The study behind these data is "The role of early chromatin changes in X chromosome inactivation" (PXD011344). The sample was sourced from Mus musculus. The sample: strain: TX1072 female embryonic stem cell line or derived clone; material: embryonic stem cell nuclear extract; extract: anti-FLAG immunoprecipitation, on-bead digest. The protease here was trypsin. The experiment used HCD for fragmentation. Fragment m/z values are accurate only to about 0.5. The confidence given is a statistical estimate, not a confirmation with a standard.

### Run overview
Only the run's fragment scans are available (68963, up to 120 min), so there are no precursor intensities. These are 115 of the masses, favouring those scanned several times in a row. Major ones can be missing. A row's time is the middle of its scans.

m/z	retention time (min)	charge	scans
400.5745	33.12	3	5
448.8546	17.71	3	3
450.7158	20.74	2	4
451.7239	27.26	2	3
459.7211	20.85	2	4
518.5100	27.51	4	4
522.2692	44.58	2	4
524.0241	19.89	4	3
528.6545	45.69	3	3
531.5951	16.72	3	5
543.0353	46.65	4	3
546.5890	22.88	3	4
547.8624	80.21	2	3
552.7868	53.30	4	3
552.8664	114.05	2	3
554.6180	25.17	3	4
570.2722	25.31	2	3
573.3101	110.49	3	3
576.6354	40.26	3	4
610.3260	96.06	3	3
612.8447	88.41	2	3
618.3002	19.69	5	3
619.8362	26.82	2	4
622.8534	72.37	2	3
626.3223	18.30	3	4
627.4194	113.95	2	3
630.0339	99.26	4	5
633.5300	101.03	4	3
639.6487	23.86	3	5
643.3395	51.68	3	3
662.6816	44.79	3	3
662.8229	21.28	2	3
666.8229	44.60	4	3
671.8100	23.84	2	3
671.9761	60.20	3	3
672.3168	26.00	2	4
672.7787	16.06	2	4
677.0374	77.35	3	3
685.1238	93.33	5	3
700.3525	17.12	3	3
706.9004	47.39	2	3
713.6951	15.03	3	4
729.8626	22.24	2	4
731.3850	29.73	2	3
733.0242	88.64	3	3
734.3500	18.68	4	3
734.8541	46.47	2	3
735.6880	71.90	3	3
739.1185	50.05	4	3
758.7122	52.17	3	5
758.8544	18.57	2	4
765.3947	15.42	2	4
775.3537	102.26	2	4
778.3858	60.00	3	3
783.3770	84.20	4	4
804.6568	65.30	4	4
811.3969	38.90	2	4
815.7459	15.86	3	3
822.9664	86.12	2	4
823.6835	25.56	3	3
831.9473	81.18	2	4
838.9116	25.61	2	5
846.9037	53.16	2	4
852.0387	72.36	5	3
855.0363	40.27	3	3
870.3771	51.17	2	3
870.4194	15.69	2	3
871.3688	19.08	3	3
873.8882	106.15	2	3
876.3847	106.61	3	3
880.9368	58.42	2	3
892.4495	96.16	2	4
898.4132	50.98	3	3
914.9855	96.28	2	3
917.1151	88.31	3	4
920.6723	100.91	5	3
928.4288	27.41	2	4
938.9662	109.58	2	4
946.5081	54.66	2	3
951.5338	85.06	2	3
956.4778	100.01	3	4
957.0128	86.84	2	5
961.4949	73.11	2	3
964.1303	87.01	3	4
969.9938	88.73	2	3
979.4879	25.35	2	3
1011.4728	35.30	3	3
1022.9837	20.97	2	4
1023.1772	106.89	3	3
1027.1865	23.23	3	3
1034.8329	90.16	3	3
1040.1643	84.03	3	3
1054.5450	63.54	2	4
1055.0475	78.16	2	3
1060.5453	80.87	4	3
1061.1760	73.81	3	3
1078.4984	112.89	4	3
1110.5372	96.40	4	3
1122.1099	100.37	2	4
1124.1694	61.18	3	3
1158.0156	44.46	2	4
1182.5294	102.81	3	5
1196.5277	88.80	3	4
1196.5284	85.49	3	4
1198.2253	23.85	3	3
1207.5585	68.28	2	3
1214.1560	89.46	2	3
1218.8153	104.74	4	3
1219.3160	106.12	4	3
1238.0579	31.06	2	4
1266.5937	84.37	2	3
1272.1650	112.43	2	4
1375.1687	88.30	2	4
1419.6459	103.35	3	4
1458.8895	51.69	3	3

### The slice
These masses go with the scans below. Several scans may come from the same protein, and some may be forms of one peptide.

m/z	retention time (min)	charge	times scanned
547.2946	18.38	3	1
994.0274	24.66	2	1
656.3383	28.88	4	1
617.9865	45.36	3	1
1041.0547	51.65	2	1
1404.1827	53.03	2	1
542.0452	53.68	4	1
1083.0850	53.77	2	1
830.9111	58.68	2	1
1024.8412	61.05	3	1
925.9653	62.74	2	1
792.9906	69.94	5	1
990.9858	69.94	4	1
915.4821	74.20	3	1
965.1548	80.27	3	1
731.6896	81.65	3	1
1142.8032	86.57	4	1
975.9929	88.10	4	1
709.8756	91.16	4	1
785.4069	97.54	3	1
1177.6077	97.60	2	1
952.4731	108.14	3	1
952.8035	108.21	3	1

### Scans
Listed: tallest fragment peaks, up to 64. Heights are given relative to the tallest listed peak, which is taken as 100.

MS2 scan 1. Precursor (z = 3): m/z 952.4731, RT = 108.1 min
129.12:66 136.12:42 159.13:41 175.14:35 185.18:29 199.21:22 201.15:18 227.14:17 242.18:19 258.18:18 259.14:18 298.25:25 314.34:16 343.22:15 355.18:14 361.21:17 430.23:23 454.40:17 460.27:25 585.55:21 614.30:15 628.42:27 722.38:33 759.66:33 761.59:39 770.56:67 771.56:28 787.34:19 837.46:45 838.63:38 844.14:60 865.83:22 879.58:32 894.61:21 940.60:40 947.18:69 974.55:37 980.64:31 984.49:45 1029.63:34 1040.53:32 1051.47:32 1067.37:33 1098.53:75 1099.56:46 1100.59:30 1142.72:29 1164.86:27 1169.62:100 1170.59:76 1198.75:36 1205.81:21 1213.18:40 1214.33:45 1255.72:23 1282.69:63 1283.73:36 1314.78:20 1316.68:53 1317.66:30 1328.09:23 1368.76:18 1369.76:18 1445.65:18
Putative peptide: LNDALDRLEELKEFANFDFDVWR
Confidence: 0.99
Ions assigned:
159.13 W immonium
175.14 y1
343.22 b3
361.21 y2
460.27 y3
585.55 b10 2+ or y9 2+
614.30 a6
722.38 y5
770.56 b13 2+
787.34 y12 2+
837.46 y6
844.14 y13 2+ or b14 2+
879.58 b15 2+
894.61 b22 3+ or b8-NH3
984.49 y7
1029.63 y16 2+
1040.53 b9
1067.37 b18 2+
1098.53 y8
1099.56 y8 isotope
1169.62 b10 or y9
1198.75 b20 2+
1282.69 b11
1283.73 b11 isotope
1314.78 y21 2+
1316.68 y10
1317.66 y10 isotope
1445.65 y11

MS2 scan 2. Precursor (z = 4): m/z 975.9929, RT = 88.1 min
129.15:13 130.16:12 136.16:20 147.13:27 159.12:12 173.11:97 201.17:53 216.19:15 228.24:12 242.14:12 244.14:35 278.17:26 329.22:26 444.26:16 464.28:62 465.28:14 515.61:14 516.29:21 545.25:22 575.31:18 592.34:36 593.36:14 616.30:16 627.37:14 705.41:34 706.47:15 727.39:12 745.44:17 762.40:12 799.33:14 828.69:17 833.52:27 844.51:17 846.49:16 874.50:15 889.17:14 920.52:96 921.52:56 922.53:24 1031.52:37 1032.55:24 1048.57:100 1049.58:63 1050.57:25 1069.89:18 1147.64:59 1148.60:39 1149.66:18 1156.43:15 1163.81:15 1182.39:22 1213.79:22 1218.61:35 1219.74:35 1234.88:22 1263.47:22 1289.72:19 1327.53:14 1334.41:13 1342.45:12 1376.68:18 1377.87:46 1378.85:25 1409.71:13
Putative peptide: SLQDTAEVLSLENHPAKQTVEAYSAAVQSQLQWMK
Confidence: 0.99
Ions assigned:
129.15 y1-H2O
136.16 Y immonium
147.13 y1
159.12 W immonium
173.11 a2
201.17 b2
278.17 y2
329.22 b3
444.26 b4
464.28 y3
465.28 y3 isotope
545.25 b5
575.31 y4-NH3
592.34 y4
593.36 y4 isotope
616.30 b6
705.41 y5
706.47 y5 isotope
727.39 b7-H2O
745.44 b7
833.52 y6
844.51 b8
920.52 y7
921.52 y7 isotope
1048.57 y8
1049.58 y8 isotope
1147.64 y9
1148.60 y9 isotope
1218.61 y10
1263.47 b23 2+
1289.72 y11
1342.45 b25 2+
1376.68 y12
1377.87 b26 2+

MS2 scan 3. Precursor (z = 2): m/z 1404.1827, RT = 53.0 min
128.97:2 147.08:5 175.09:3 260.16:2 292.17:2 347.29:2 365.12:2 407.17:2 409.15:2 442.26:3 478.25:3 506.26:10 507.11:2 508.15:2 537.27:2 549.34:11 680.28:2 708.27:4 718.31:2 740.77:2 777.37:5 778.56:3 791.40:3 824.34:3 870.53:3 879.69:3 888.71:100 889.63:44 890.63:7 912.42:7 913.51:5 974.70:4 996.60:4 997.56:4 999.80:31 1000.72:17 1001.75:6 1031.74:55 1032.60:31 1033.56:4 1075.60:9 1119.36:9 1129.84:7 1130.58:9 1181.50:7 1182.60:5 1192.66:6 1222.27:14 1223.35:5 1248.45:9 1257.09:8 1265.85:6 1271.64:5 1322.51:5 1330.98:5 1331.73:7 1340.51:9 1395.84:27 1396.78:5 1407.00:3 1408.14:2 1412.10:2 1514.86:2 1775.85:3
Putative peptide: IAEQEHTQEDLQHLRSDLDAISMK
Confidence: 0.99
Ions assigned:
128.97 y1-H2O
147.08 y1
260.16 y2-H2O
347.29 y3-H2O
365.12 y3
442.26 b4
478.25 y4
549.34 y5
680.28 a6
708.27 b6
777.37 y7
778.56 y7 isotope
791.40 b7-H2O
999.80 y17 2+
1119.36 y19 2+
1181.50 b10
1182.60 b10 isotope
1222.27 b21 2+
1248.45 y11

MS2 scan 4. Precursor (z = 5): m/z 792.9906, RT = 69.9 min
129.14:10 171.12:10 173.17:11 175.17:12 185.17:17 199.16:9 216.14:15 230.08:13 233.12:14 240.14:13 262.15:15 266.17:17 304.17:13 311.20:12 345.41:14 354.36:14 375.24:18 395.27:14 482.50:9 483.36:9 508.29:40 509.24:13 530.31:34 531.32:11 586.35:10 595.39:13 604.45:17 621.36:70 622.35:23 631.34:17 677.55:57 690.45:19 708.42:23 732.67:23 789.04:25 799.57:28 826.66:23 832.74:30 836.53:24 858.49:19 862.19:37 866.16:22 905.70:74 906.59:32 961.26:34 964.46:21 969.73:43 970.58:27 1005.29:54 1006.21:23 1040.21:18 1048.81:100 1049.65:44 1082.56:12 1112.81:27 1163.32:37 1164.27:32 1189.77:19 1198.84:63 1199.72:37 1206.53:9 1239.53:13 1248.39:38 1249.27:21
Putative peptide: HQELLSQQQNFIVATQSAQSFLDQHSHNLTPEER
Confidence: 0.99
Ions assigned:
175.17 y1
266.17 b2
304.17 y2
311.20 b5 2+
395.27 b3
508.29 b4
509.24 b4 isotope
530.31 y4
531.32 y4 isotope
621.36 b5
622.35 b5 isotope
631.34 y5
677.55 b11 2+
690.45 b6-H2O
708.42 b6
799.57 y21 3+
832.74 y22 3+
836.53 b7
858.49 y7
862.19 y14 2+
905.70 y15 2+
964.46 b8
969.73 y16 2+
1005.29 y17 2+
1048.81 y18 2+
1082.56 y9
1112.81 y19 2+
1163.32 y20 2+
1189.77 y21-H2O 2+ or y31 3+
1198.84 y21 2+
1206.53 b10
1248.39 y22 2+

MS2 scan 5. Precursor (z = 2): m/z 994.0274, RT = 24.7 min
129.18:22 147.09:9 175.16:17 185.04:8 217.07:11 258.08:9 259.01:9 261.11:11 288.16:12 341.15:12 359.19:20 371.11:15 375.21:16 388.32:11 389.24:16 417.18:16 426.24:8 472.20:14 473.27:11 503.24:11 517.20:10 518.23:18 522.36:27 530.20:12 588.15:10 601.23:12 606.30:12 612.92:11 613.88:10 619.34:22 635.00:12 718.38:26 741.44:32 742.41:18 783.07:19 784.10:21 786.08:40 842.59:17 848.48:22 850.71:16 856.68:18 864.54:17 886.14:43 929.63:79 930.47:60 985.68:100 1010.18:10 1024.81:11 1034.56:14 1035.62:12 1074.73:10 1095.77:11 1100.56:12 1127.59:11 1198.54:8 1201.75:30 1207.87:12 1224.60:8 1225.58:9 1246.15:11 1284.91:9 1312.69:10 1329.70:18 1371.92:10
Putative peptide: SEAELKQTQALRDELQK
Confidence: 0.99
Ions assigned:
129.18 y1-H2O
147.09 y1
217.07 b2
258.08 y2-NH3
288.16 b3
388.32 y3
389.24 a4
417.18 b4
517.20 y4
530.20 b5
786.08 y13 2+
850.71 y14 2+
886.14 y15 2+
1100.56 y9
1201.75 y10
1312.69 y11-NH3
1329.70 y11

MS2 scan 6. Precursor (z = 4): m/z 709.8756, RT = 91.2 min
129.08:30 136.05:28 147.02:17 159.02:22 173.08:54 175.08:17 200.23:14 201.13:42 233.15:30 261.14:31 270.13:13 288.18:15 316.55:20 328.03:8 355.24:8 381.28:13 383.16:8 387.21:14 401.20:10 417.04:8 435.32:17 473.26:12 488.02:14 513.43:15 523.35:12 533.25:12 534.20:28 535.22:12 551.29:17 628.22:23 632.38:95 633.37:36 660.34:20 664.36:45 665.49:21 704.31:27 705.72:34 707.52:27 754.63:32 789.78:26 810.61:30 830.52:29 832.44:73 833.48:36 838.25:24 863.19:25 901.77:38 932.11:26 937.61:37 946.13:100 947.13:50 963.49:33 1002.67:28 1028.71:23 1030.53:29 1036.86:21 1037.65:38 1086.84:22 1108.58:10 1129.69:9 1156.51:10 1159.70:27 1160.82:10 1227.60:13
Putative peptide: QHDAVIPAISEIREEMALSLPCSVVK via the M+1 peak
Confidence: 0.99
Ions assigned:
129.08 y1-H2O
147.02 y1
173.08 y3 2+
328.03 y3-NH3
381.28 b3 or b7 2+
473.26 b9 2+ or y9 2+
533.25 b5-H2O
534.20 b5-NH3
551.29 b5
632.38 y6
633.37 y6 isotope
664.36 b6
665.49 b6 isotope
832.44 y8 or b8
838.25 y15 2+
946.13 y17 2+ or b17 2+
1002.67 y18 2+ or b18 2+
1086.84 y20 2+
1129.69 y11-H2O

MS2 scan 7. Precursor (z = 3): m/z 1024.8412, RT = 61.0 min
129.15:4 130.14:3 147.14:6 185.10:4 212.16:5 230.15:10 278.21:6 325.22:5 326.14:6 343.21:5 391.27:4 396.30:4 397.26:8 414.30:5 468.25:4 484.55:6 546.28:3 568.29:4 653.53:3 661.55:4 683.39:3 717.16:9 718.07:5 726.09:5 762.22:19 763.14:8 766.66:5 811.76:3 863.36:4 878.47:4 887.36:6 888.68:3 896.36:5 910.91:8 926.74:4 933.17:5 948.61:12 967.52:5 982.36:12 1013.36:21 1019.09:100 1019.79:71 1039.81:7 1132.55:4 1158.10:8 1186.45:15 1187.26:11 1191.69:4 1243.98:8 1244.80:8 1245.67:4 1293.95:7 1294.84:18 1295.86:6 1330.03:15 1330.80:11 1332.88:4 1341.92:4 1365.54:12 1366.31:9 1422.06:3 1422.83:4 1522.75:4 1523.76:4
Putative peptide: QTLAATDGHVDVNQ[+0.9840]VPETLDRQYELMK
Confidence: 0.50
Competing matches: QTLAATDGHVDVN[+0.9840]QVPETLDRQYELMK, probability 0.20; QTLAATDGHVDVNQVPETLDRQ[+0.9840]YELMK, probability 0.15
The peaks do not settle the modification site.
Ions assigned under the best match:
129.15 y1-H2O
147.14 y1
212.16 b2-H2O
230.15 b2
278.21 y2
325.22 b3-H2O
326.14 b3-NH3
343.21 b3
391.27 y3
396.30 b4-H2O
414.30 b4
468.25 b5-NH3
568.29 b6-H2O
762.22 y12 2+
811.76 y13 2+
878.47 b9-NH3
910.91 y24 3+
933.17 y15 2+
948.61 y25 3+
967.52 y7
982.36 y16 2+ or y26 3+
1019.09 precursor-H2O 3+
1158.10 y19 2+
1186.45 y20 2+ or b22-H2O 2+
1243.98 y21 2+
1294.84 y22 2+
1330.03 y23 2+
1341.92 b24 2+
1365.54 y24 2+
1522.75 y12
1523.76 y12 isotope

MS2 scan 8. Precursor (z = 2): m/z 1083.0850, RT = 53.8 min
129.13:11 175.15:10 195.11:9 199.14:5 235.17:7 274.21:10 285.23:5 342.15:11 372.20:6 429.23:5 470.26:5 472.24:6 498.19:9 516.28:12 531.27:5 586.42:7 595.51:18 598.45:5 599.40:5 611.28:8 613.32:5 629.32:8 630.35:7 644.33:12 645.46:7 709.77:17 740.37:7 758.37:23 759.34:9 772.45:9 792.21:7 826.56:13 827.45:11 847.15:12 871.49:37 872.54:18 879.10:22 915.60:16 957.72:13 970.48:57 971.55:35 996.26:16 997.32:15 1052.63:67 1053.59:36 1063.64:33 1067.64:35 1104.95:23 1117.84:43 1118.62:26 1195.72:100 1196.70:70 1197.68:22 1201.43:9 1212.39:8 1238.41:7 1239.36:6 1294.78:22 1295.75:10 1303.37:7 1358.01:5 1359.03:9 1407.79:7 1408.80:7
Putative peptide: GHFSSLELVPPSTLTTTHLK
Confidence: 0.98
Ions assigned:
129.13 y1-H2O
195.11 b2
342.15 b3
429.23 b4
498.19 b5-H2O
516.28 b5
598.45 y11 2+
599.40 y5
611.28 b6-H2O
629.32 b6
740.37 b7-H2O
758.37 b7
759.34 b7 isotope
871.49 b8
872.54 b8 isotope
970.48 b9
971.55 b9 isotope
1067.64 b10
1195.72 y11
1196.70 y11 isotope
1294.78 y12
1295.75 y12 isotope
1407.79 y13
1408.80 y13 isotope

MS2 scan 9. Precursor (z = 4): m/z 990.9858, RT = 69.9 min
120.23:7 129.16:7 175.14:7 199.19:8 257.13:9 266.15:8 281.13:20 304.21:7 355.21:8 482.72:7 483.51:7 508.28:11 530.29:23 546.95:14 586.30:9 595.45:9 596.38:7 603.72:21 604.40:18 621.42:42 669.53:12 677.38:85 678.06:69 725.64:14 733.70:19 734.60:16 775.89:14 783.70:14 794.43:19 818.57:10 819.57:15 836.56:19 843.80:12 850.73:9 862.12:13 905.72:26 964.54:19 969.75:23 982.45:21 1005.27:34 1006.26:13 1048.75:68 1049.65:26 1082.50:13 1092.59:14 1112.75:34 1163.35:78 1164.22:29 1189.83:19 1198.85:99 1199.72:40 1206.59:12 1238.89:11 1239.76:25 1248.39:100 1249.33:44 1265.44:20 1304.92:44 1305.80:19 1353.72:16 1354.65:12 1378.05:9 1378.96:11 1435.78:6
The same neutral mass as scan 4, at another charge and at about the same time. Recurring here: scan 4's y15 2+, y16 2+, y17 2+, y18 2+, y19 2+, y20 2+, y21 2+ and y22 2+.
Putative peptide: HQELLSQQQNFIVATQSAQSFLDQHSHNLTPEER
Confidence: 0.99
Ions assigned:
120.23 F immonium
175.14 y1
266.15 b2
304.21 y2
482.72 b8 2+
508.28 b4
530.29 y4
546.95 b9 2+
621.42 b5
677.38 b11 2+
775.89 y20 3+
783.70 b13 2+
818.57 b7-H2O
836.56 b7
862.12 y14 2+
905.72 y15 2+
964.54 b8
969.75 y16 2+
1005.27 y17 2+
1048.75 y18 2+
1082.50 y9
1092.59 b9
1112.75 y19 2+
1163.35 y20 2+
1189.83 y31 3+ or y21-H2O 2+
1198.85 y21 2+
1206.59 b10
1248.39 y22 2+
1304.92 y23 2+
1353.72 b11
1354.65 b11 isotope
1378.05 y24 2+

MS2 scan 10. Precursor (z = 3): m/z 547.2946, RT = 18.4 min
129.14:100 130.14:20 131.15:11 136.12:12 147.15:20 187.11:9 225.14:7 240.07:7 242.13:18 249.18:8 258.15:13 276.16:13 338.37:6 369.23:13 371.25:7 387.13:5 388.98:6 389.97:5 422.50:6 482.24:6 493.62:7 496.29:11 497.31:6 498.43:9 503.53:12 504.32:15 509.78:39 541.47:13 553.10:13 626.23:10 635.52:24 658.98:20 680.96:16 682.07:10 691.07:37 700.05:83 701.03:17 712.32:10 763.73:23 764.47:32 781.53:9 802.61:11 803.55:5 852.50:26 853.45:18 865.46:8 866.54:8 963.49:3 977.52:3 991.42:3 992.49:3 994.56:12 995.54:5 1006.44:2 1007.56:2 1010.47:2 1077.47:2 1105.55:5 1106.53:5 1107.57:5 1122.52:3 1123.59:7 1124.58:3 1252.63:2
Putative peptide: LKEFQESFKNIEK
Confidence: 0.99
Ions assigned:
129.14 y1-H2O
147.15 y1
225.14 b2-NH3
242.13 b2
258.15 y2-H2O
276.16 y2
496.29 b8-H2O 2+
509.78 y12 3+
541.47 precursor-H2O 3+
626.23 b10 2+ or y10-H2O 2+
635.52 y10 2+
691.07 y11-H2O 2+
700.05 y11 2+
763.73 y12 2+
865.46 y7
977.52 y8-NH3
991.42 b8-H2O
992.49 b8-NH3
994.56 y8
995.54 y8 isotope
1105.55 y9-NH3
1122.52 y9
1252.63 y10-NH3

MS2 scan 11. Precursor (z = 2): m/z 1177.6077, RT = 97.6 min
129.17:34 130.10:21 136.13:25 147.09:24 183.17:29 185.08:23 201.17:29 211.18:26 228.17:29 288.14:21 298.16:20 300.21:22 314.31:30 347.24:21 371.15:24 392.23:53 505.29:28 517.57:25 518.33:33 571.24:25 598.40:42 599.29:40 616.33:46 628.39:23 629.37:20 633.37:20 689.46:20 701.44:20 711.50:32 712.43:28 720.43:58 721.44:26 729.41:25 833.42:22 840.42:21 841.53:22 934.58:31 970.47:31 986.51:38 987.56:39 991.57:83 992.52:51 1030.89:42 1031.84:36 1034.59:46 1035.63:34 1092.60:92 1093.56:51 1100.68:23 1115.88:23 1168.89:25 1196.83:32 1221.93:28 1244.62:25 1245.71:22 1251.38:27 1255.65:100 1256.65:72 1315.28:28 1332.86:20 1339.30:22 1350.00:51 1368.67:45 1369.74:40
Putative peptide: LNTSEALQELYTGTISQISSAK
Confidence: 0.99
Ions assigned:
129.17 y1-H2O
136.13 Y immonium
147.09 y1
201.17 y2-NH3
211.18 b2-NH3
228.17 b2
288.14 y3-NH3
392.23 y4
505.29 y5
598.40 b6-H2O
616.33 b6
628.39 y12 2+
633.37 y6
701.44 a7
720.43 y7
721.44 y7 isotope
729.41 b7
833.42 y8
840.42 b8-NH3
934.58 y9
986.51 b9
991.57 y10
992.52 y10 isotope
1092.60 y11
1093.56 y11 isotope
1168.89 precursor-H2O 2+
1244.62 b11-H2O
1245.71 b11-H2O isotope
1255.65 y12
1256.65 y12 isotope
1368.67 y13
1369.74 y13 isotope

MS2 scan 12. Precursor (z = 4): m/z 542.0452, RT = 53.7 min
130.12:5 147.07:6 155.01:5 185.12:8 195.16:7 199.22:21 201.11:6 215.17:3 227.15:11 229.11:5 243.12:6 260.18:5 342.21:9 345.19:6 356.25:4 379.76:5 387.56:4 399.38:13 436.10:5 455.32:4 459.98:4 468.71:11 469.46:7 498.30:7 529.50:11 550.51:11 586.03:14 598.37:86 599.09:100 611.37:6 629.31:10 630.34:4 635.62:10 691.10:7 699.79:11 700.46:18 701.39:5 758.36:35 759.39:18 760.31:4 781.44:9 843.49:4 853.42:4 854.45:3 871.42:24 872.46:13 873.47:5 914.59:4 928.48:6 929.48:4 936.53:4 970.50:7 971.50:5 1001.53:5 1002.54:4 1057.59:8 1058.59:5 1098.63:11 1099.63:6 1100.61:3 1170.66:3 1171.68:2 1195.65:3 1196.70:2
Same neutral mass as scan 8, in a different charge state and at about the same time. The peaks in common include that scan's b2, b3, b6, b7, b8, b9, y11 and y11 2+.
Putative peptide: GHFSSLELVPPSTLTTTHLK
Confidence: 0.99
Ions assigned:
130.12 y1-NH3
147.07 y1
195.16 b2
199.22 y3 2+
215.17 b4 2+
260.18 y2
342.21 b3
379.76 b7 2+
399.38 y11 3+
498.30 y4
598.37 y11 2+
611.37 b6-H2O
629.31 b6
630.34 b6 isotope
700.46 y6
701.39 y6 isotope
758.36 b7
759.39 b7 isotope
843.49 a8
853.42 b8-H2O
871.42 b8
872.46 b8 isotope
914.59 y8
970.50 b9
971.50 b9 isotope
1001.53 y9
1002.54 y9 isotope
1098.63 y10
1099.63 y10 isotope
1195.65 y11
1196.70 y11 isotope

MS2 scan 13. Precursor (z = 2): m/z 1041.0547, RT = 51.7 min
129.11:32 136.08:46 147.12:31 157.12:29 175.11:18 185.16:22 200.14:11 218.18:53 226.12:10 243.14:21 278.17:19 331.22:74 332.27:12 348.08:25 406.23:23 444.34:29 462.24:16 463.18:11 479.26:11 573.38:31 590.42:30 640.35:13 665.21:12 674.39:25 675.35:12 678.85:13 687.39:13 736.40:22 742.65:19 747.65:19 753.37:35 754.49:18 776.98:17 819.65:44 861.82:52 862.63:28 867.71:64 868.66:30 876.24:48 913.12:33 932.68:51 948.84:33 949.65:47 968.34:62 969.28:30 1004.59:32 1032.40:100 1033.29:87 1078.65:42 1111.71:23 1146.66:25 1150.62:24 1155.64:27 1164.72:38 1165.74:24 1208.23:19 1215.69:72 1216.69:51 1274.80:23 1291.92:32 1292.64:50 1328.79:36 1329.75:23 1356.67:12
Putative peptide: ALYNQYIHFKETEILAK
Confidence: 0.99
Ions assigned:
129.11 y1-H2O
136.08 Y immonium
147.12 y1
157.12 a2
185.16 b2
200.14 y2-H2O
218.18 y2
331.22 y3
348.08 b3
444.34 y4
462.24 b4
573.38 y5
590.42 b5
665.21 y11 2+
674.39 y6
675.35 y6 isotope
736.40 b6-NH3
753.37 b6
754.49 b6 isotope
819.65 b13 2+
867.71 y14 2+
932.68 b15 2+
1032.40 precursor-H2O 2+
1078.65 y9
1150.62 b9
1215.69 y10
1216.69 y10 isotope
1328.79 y11
1329.75 y11 isotope

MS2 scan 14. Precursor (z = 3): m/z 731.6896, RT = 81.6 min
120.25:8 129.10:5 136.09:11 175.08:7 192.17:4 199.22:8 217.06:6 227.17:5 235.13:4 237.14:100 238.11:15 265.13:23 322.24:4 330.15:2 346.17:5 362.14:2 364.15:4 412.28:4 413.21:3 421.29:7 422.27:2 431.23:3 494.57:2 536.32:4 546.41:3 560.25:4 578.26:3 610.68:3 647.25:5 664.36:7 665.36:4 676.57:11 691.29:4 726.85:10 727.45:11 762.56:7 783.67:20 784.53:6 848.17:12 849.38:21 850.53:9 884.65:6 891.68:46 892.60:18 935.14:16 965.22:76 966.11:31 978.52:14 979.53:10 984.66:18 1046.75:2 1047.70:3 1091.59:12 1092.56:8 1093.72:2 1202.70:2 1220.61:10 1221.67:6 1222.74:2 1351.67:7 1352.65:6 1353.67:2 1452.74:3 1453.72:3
Putative peptide: TYFSELTMELEGKQDVFR
Confidence: 0.99
Ions assigned:
136.09 Y immonium
175.08 y1
237.14 a2
265.13 b2
322.24 y2
412.28 b3
421.29 y3
422.27 y3 isotope
536.32 y4
546.41 y9 2+
647.25 y5-NH3
664.36 y5
665.36 y5 isotope
676.57 y11 2+
726.85 y12 2+
783.67 y13 2+
848.17 y14 2+
849.38 y7
850.53 y7 isotope
891.68 y15 2+
965.22 y16 2+
978.52 y8
979.53 y8 isotope
1046.75 y17 2+
1091.59 y9
1092.56 y9 isotope
1202.70 y10-H2O
1220.61 y10
1221.67 y10 isotope
1351.67 y11
1352.65 y11 isotope
1452.74 y12
1453.72 y12 isotope

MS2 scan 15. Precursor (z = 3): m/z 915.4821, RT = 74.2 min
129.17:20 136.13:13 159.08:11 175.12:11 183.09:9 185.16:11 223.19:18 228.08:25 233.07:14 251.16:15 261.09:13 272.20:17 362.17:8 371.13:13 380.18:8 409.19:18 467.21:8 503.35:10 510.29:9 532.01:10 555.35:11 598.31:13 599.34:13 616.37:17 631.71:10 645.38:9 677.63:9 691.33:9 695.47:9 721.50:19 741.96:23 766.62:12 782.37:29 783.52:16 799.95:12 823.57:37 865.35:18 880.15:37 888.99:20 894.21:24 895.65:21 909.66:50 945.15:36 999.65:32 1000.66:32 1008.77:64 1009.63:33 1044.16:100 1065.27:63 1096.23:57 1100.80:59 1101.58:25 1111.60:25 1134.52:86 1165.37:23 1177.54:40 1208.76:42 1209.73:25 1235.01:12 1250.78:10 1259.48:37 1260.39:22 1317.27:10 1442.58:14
Compared with scan 11, the neutral mass is about 390.22 Da heavier. Shared peaks include that scan's b2 and b6. Moved by the same mass, divided by the ion's charge: that scan's y4 to 782.37 (y7 here), y5 to 895.65 (y8 here), y12 2+ to 823.57 (y15 2+ here).
Putative peptide: LNTSEALQELYTGTISQISSAKHPR
Confidence: 0.99
Ions assigned:
136.13 Y immonium
175.12 y1
228.08 b2
272.20 y2
409.19 y3
598.31 b6-H2O
616.37 b6
691.33 y13 2+
695.47 y6
741.96 y14 2+
782.37 y7
783.52 y7 isotope
823.57 y15 2+
880.15 y16 2+
895.65 y8
909.66 precursor-H2O 3+
999.65 y18-H2O 2+
1008.77 y18 2+
1065.27 y19 2+
1100.80 y20 2+
1165.37 y21 2+
1208.76 y22 2+
1259.48 y23 2+

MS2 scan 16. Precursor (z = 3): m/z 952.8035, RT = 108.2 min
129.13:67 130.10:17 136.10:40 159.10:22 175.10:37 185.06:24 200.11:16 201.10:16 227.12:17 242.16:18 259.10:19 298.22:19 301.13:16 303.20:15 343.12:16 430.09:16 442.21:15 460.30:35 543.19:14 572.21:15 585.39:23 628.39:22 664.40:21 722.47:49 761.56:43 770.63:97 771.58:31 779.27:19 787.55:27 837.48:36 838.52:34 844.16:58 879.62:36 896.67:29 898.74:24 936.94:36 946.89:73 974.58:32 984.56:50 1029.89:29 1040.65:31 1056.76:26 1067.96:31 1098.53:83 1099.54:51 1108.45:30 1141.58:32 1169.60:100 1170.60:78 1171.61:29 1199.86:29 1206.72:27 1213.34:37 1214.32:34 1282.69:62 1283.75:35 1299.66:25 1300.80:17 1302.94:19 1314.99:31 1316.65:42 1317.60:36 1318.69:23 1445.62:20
Compared with scan 1, this peptide measures about 0.99 Da heavier. Shared peaks include scan 1's b15 2+, y1, y3, y5, y6, y7, y16 2+ and y21 2+.
Putative peptide: LNDALDRLEELKEFAN[+0.9840]FDFDVWR
Confidence: 0.90
Ions assigned:
159.10 W immonium
175.10 y1
200.11 a2
343.12 b3
442.21 y3-H2O
460.30 y3
585.39 b10 2+
722.47 y5
761.56 b19 3+ or b13-H2O 2+
770.63 b13 2+
837.48 y6
844.16 b14 2+
879.62 b15 2+
936.94 b16 2+
946.89 precursor-H2O 3+
984.56 y7
1029.89 y16 2+
1040.65 b9
1067.96 b18 2+
1099.54 y8
1108.45 y17 2+
1141.58 b19 2+
1169.60 b10
1170.60 y9
1171.61 y9 isotope
1282.69 b11
1283.75 b11 isotope
1299.66 y10-H2O
1300.80 y10-H2O isotope
1314.99 y21 2+
1317.60 y10
1318.69 y10 isotope

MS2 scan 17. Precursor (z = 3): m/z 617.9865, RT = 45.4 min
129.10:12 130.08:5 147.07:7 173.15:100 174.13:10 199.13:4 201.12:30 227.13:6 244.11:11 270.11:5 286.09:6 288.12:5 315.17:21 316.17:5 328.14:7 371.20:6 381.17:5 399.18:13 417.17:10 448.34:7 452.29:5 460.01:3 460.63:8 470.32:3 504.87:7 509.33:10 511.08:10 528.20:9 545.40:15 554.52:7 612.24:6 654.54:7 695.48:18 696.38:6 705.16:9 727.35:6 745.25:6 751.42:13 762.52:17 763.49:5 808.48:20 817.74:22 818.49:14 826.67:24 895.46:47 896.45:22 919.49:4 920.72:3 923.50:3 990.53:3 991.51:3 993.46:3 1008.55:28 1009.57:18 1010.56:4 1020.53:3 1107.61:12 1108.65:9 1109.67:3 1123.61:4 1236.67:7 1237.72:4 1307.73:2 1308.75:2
Compared with scan 2, this peptide measures about 2049.00 Da lighter. The peaks in common include scan 2's b2, b7 and y1.
Putative peptide: SLQDTAEVLSLENHPAK
Confidence: 0.99
Ions assigned:
129.10 y1-H2O
147.07 y1
173.15 a2
201.12 b2
315.17 y3
448.34 y8 2+
452.29 y4
504.87 y9 2+
528.20 b5-NH3
554.52 y10 2+
654.54 y12 2+
695.48 y6
696.38 y6 isotope
705.16 y13 2+
727.35 b7-H2O
745.25 b7
762.52 y14 2+
808.48 y7
826.67 y15 2+
895.46 y8
896.45 y8 isotope
990.53 y9-H2O
1008.55 y9
1009.57 y9 isotope
1107.61 y10
1108.65 y10 isotope
1236.67 y11
1237.72 y11 isotope
1307.73 y12

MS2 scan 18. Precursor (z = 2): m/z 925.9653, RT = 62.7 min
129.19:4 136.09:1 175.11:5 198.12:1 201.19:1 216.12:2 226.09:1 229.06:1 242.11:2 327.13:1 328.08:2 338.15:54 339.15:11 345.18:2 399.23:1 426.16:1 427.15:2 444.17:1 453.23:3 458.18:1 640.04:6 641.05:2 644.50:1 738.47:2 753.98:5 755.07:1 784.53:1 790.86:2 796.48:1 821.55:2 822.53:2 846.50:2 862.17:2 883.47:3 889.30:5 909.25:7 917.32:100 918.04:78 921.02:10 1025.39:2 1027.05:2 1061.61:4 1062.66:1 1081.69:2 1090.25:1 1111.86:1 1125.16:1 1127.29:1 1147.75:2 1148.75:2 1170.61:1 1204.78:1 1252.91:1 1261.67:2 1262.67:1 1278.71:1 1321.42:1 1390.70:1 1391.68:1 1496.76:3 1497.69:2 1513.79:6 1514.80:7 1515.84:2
Putative peptide: QSEVESIQEVLRDYR
Confidence: 0.99
Ions assigned:
175.11 y1
338.15 y2
427.15 b4-NH3
453.23 y3
640.04 y10 2+
753.98 y12 2+
821.55 y6
862.17 y14 2+
883.47 b8-H2O
917.32 precursor-H2O 2+
1061.61 y8-NH3
1062.66 y8-NH3 isotope
1496.76 b13-NH3
1497.69 b13-NH3 isotope
1513.79 b13
1514.80 b13 isotope

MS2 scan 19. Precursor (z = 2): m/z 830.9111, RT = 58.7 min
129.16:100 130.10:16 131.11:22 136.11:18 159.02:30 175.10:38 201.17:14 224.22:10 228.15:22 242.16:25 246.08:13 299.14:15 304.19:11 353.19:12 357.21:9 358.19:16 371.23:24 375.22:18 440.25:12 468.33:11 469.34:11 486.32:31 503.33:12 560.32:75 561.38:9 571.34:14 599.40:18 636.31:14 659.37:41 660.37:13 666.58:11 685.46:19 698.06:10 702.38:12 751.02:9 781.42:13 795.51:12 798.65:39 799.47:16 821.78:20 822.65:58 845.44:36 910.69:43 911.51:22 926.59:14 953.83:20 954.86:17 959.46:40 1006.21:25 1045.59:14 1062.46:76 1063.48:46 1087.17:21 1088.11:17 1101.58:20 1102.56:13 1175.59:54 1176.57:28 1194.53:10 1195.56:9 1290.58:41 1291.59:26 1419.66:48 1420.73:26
Putative peptide: KLEDLCNWVGQAER
Confidence: 0.99
Ions assigned:
159.02 W immonium
175.10 y1
224.22 b2-H2O
242.16 b2
304.19 y2
353.19 b3-H2O
357.21 y3-H2O
358.19 y3-NH3
371.23 b3
375.22 y3
468.33 b4-H2O
486.32 b4
503.33 y4
560.32 y5
561.38 y5 isotope
571.34 a5
599.40 b5
659.37 y6
660.37 y6 isotope
685.46 b6-NH3
702.38 b6
821.78 precursor-H2O 2+
845.44 y7
959.46 y8
1062.46 y9
1063.48 y9 isotope
1101.58 b9
1102.56 b9 isotope
1175.59 y10
1176.57 y10 isotope
1290.58 y11
1291.59 y11 isotope
1419.66 y12
1420.73 y12 isotope

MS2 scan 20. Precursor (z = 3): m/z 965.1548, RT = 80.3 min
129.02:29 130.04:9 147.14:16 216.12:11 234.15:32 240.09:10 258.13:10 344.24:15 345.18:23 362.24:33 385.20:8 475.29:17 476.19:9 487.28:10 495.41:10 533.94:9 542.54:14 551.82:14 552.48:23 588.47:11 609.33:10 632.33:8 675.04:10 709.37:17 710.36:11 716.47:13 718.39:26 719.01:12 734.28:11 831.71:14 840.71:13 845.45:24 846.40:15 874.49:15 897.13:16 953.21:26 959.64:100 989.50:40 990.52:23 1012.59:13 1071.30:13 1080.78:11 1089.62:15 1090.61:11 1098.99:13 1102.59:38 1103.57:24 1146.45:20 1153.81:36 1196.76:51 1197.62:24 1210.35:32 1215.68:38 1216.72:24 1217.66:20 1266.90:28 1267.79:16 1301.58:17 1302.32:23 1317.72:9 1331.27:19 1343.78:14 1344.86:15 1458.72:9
Putative peptide: STSLSRLEDLLQDSMDEKEQLIQSK
Confidence: 0.99
Ions assigned:
147.14 y1
216.12 y2-H2O
234.15 y2
258.13 b3-H2O
344.24 y3-H2O
345.18 y3-NH3
362.24 y3
475.29 y4
487.28 y8 2+
495.41 b9 2+
551.82 b10 2+ or y9 2+
588.47 y5
609.33 y10 2+
632.33 b6
675.04 y11 2+
709.37 y12-H2O 2+
716.47 y6
718.39 y12 2+
845.45 y7
846.40 y7 isotope
874.49 b8
953.21 y16 2+
989.50 b9
990.52 b9 isotope
1089.62 b19 2+
1102.59 y9 or b10
1153.81 b20 2+
1210.35 b21 2+
1215.68 b11
1216.72 b11 isotope
1217.66 y10
1266.90 b22 2+
1343.78 b12
1458.72 b13

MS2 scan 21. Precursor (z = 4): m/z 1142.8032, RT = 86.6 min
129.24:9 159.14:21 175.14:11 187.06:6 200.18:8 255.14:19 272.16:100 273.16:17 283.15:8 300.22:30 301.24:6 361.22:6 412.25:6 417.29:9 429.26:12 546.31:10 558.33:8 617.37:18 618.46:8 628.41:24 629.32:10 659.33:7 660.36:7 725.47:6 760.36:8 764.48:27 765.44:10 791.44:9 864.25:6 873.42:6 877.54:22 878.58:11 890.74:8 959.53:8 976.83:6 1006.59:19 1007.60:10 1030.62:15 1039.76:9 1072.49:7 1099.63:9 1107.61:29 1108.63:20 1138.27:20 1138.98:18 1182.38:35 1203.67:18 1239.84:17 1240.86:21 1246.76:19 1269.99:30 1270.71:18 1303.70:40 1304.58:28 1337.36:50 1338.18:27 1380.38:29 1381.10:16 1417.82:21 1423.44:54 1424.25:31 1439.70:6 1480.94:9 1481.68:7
Putative peptide: WIEETTAQQEMMKPGQAEDSRVLSEQLSQQTELFAEIER via the M+2 peak
Confidence: 0.95
Ions assigned:
159.14 W immonium
175.14 y1
272.16 a2
283.15 b2-NH3
300.22 b2
412.25 b3-NH3
417.29 y3
429.26 b3
546.31 y4
558.33 b4
617.37 y5
618.46 y5 isotope
659.33 b5
760.36 b6
764.48 y6
765.44 y6 isotope
877.54 y7
878.58 y7 isotope
959.53 b8
1006.59 y8
1007.60 y8 isotope
1030.62 y27 3+
1039.76 b27 3+
1107.61 y9
1108.63 y9 isotope
1138.98 y19 2+
1182.38 y20 2+
1203.67 y31 3+
1239.84 y21 2+
1269.99 y33 3+
1303.70 y34 3+ or y22 2+
1337.36 y35 3+
1380.38 y36 3+
1423.44 y37 3+ or y25-H2O 2+
1480.94 y26 2+

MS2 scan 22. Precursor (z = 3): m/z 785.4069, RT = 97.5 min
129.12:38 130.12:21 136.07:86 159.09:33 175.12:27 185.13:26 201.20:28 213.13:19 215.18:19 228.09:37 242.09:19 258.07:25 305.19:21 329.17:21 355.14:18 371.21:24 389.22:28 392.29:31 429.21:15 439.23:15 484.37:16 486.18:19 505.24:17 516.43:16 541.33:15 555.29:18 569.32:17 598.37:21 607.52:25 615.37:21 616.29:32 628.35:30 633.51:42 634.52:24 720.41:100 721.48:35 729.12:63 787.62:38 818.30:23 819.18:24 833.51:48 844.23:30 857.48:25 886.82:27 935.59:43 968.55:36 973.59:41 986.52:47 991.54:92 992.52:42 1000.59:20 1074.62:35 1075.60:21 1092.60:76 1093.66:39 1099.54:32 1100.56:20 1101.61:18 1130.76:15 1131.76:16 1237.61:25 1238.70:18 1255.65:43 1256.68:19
The same neutral mass as scan 11, at another charge and at about the same time. Recurring here: scan 11's y5, y6, y7, y8, y10, y11, y12 and y12 2+.
Putative peptide: LNTSEALQELYTGTISQISSAK
Confidence: 0.99
Ions assigned:
129.12 y1-H2O
136.07 Y immonium
201.20 y2-NH3
228.09 b2
305.19 y3
329.17 b3
392.29 y4
429.21 b8 2+
505.24 y5
598.37 b6-H2O
615.37 y6-H2O
616.29 b6
628.35 y12 2+
633.51 y6
720.41 y7
721.48 y7 isotope
818.30 b15 2+
833.51 y8
857.48 b8
986.52 b9
991.54 y10
992.52 y10 isotope
1092.60 y11
1093.66 y11 isotope
1099.54 b10
1100.56 b10 isotope
1237.61 y12-H2O
1238.70 y12-H2O isotope
1255.65 y12
1256.68 y12 isotope

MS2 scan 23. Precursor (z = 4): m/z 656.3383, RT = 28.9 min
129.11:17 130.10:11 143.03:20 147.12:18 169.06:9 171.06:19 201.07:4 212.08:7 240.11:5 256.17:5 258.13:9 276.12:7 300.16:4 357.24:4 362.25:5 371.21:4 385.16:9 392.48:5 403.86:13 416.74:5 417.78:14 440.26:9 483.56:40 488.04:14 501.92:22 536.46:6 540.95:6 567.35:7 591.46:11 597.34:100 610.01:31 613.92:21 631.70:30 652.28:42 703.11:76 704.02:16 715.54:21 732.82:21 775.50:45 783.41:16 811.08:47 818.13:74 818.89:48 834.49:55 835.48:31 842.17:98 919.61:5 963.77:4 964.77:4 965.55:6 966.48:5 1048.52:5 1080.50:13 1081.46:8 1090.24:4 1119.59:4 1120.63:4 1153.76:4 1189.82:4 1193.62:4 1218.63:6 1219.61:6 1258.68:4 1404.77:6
Putative peptide: VAEQLRHPASEPNLDLERYQEK
Confidence: 0.99
Ions assigned:
129.11 y1-H2O
143.03 a2
147.12 y1
171.06 b2
258.13 y2-H2O
276.12 y2
300.16 b3
362.25 y5 2+
417.78 b7 2+
483.56 y7 2+
501.92 b9 2+
567.35 y4
597.34 y15 3+ or y9 2+
610.01 b11 2+
703.11 y11 2+
715.54 b13 2+
732.82 y18 3+
775.50 y19 3+
783.41 b20 3+
811.08 y13 2+
818.13 y20 3+
834.49 b7
835.48 b7 isotope
842.17 y21 3+
963.77 y16 2+
965.55 y7
966.48 y7 isotope
1080.50 y8
1081.46 y8 isotope
1193.62 y9
1218.63 b11
1404.77 y11

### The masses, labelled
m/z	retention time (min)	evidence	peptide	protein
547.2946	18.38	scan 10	LKEFQESFKNIEK	Macf1
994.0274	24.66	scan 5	SEAELKQTQALRDELQK	Macf1
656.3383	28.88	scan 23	VAEQLRHPASEPNLDLERYQEK	Macf1
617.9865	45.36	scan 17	SLQDTAEVLSLENHPAK	Macf1
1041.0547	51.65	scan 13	ALYNQYIHFKETEILAK	Macf1
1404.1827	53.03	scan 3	IAEQEHTQEDLQHLRSDLDAISMK	Macf1
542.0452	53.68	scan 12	GHFSSLELVPPSTLTTTHLK	Macf1
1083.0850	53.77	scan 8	GHFSSLELVPPSTLTTTHLK	Macf1
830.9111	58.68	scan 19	KLEDLCNWVGQAER	Macf1
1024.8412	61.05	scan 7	QTLAATDGHVDVNQ[+0.9840]VPETLDRQYELMK (site uncertain)	Macf1
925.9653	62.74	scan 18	QSEVESIQEVLRDYR	Macf1
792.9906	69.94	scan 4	HQELLSQQQNFIVATQSAQSFLDQHSHNLTPEER	a variant or close relative of Macf1
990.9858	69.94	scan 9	HQELLSQQQNFIVATQSAQSFLDQHSHNLTPEER	a variant or close relative of Macf1
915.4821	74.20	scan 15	LNTSEALQELYTGTISQISSAKHPR	Macf1
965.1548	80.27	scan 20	STSLSRLEDLLQDSMDEKEQLIQSK	Macf1
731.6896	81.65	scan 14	TYFSELTMELEGKQDVFR	Macf1
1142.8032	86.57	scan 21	WIEETTAQQEMMKPGQAEDSRVLSEQLSQQTELFAEIER via the M+2 peak	Macf1
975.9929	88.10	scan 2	SLQDTAEVLSLENHPAKQTVEAYSAAVQSQLQWMK	Macf1
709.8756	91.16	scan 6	QHDAVIPAISEIREEMALSLPCSVVK via the M+1 peak	Macf1
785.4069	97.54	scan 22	LNTSEALQELYTGTISQISSAK	Macf1
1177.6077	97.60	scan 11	LNTSEALQELYTGTISQISSAK	Macf1
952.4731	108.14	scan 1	LNDALDRLEELKEFANFDFDVWR	a variant or close relative of Macf1
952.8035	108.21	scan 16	LNDALDRLEELKEFAN[+0.9840]FDFDVWR	a variant or close relative of Macf1

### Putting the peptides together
- Scans 1, 2, 3, 4, 5, 6, 7, 8, 9, 10, 11, 12, 13, 14, 15, 16, 17, 18, 19, 20, 21, 22 and 23: 19 peptides of Microtubule-actin cross-linking factor 1, isoforms 1/2/3/4 (Macf1, Q9QXZ0) or of its close relatives.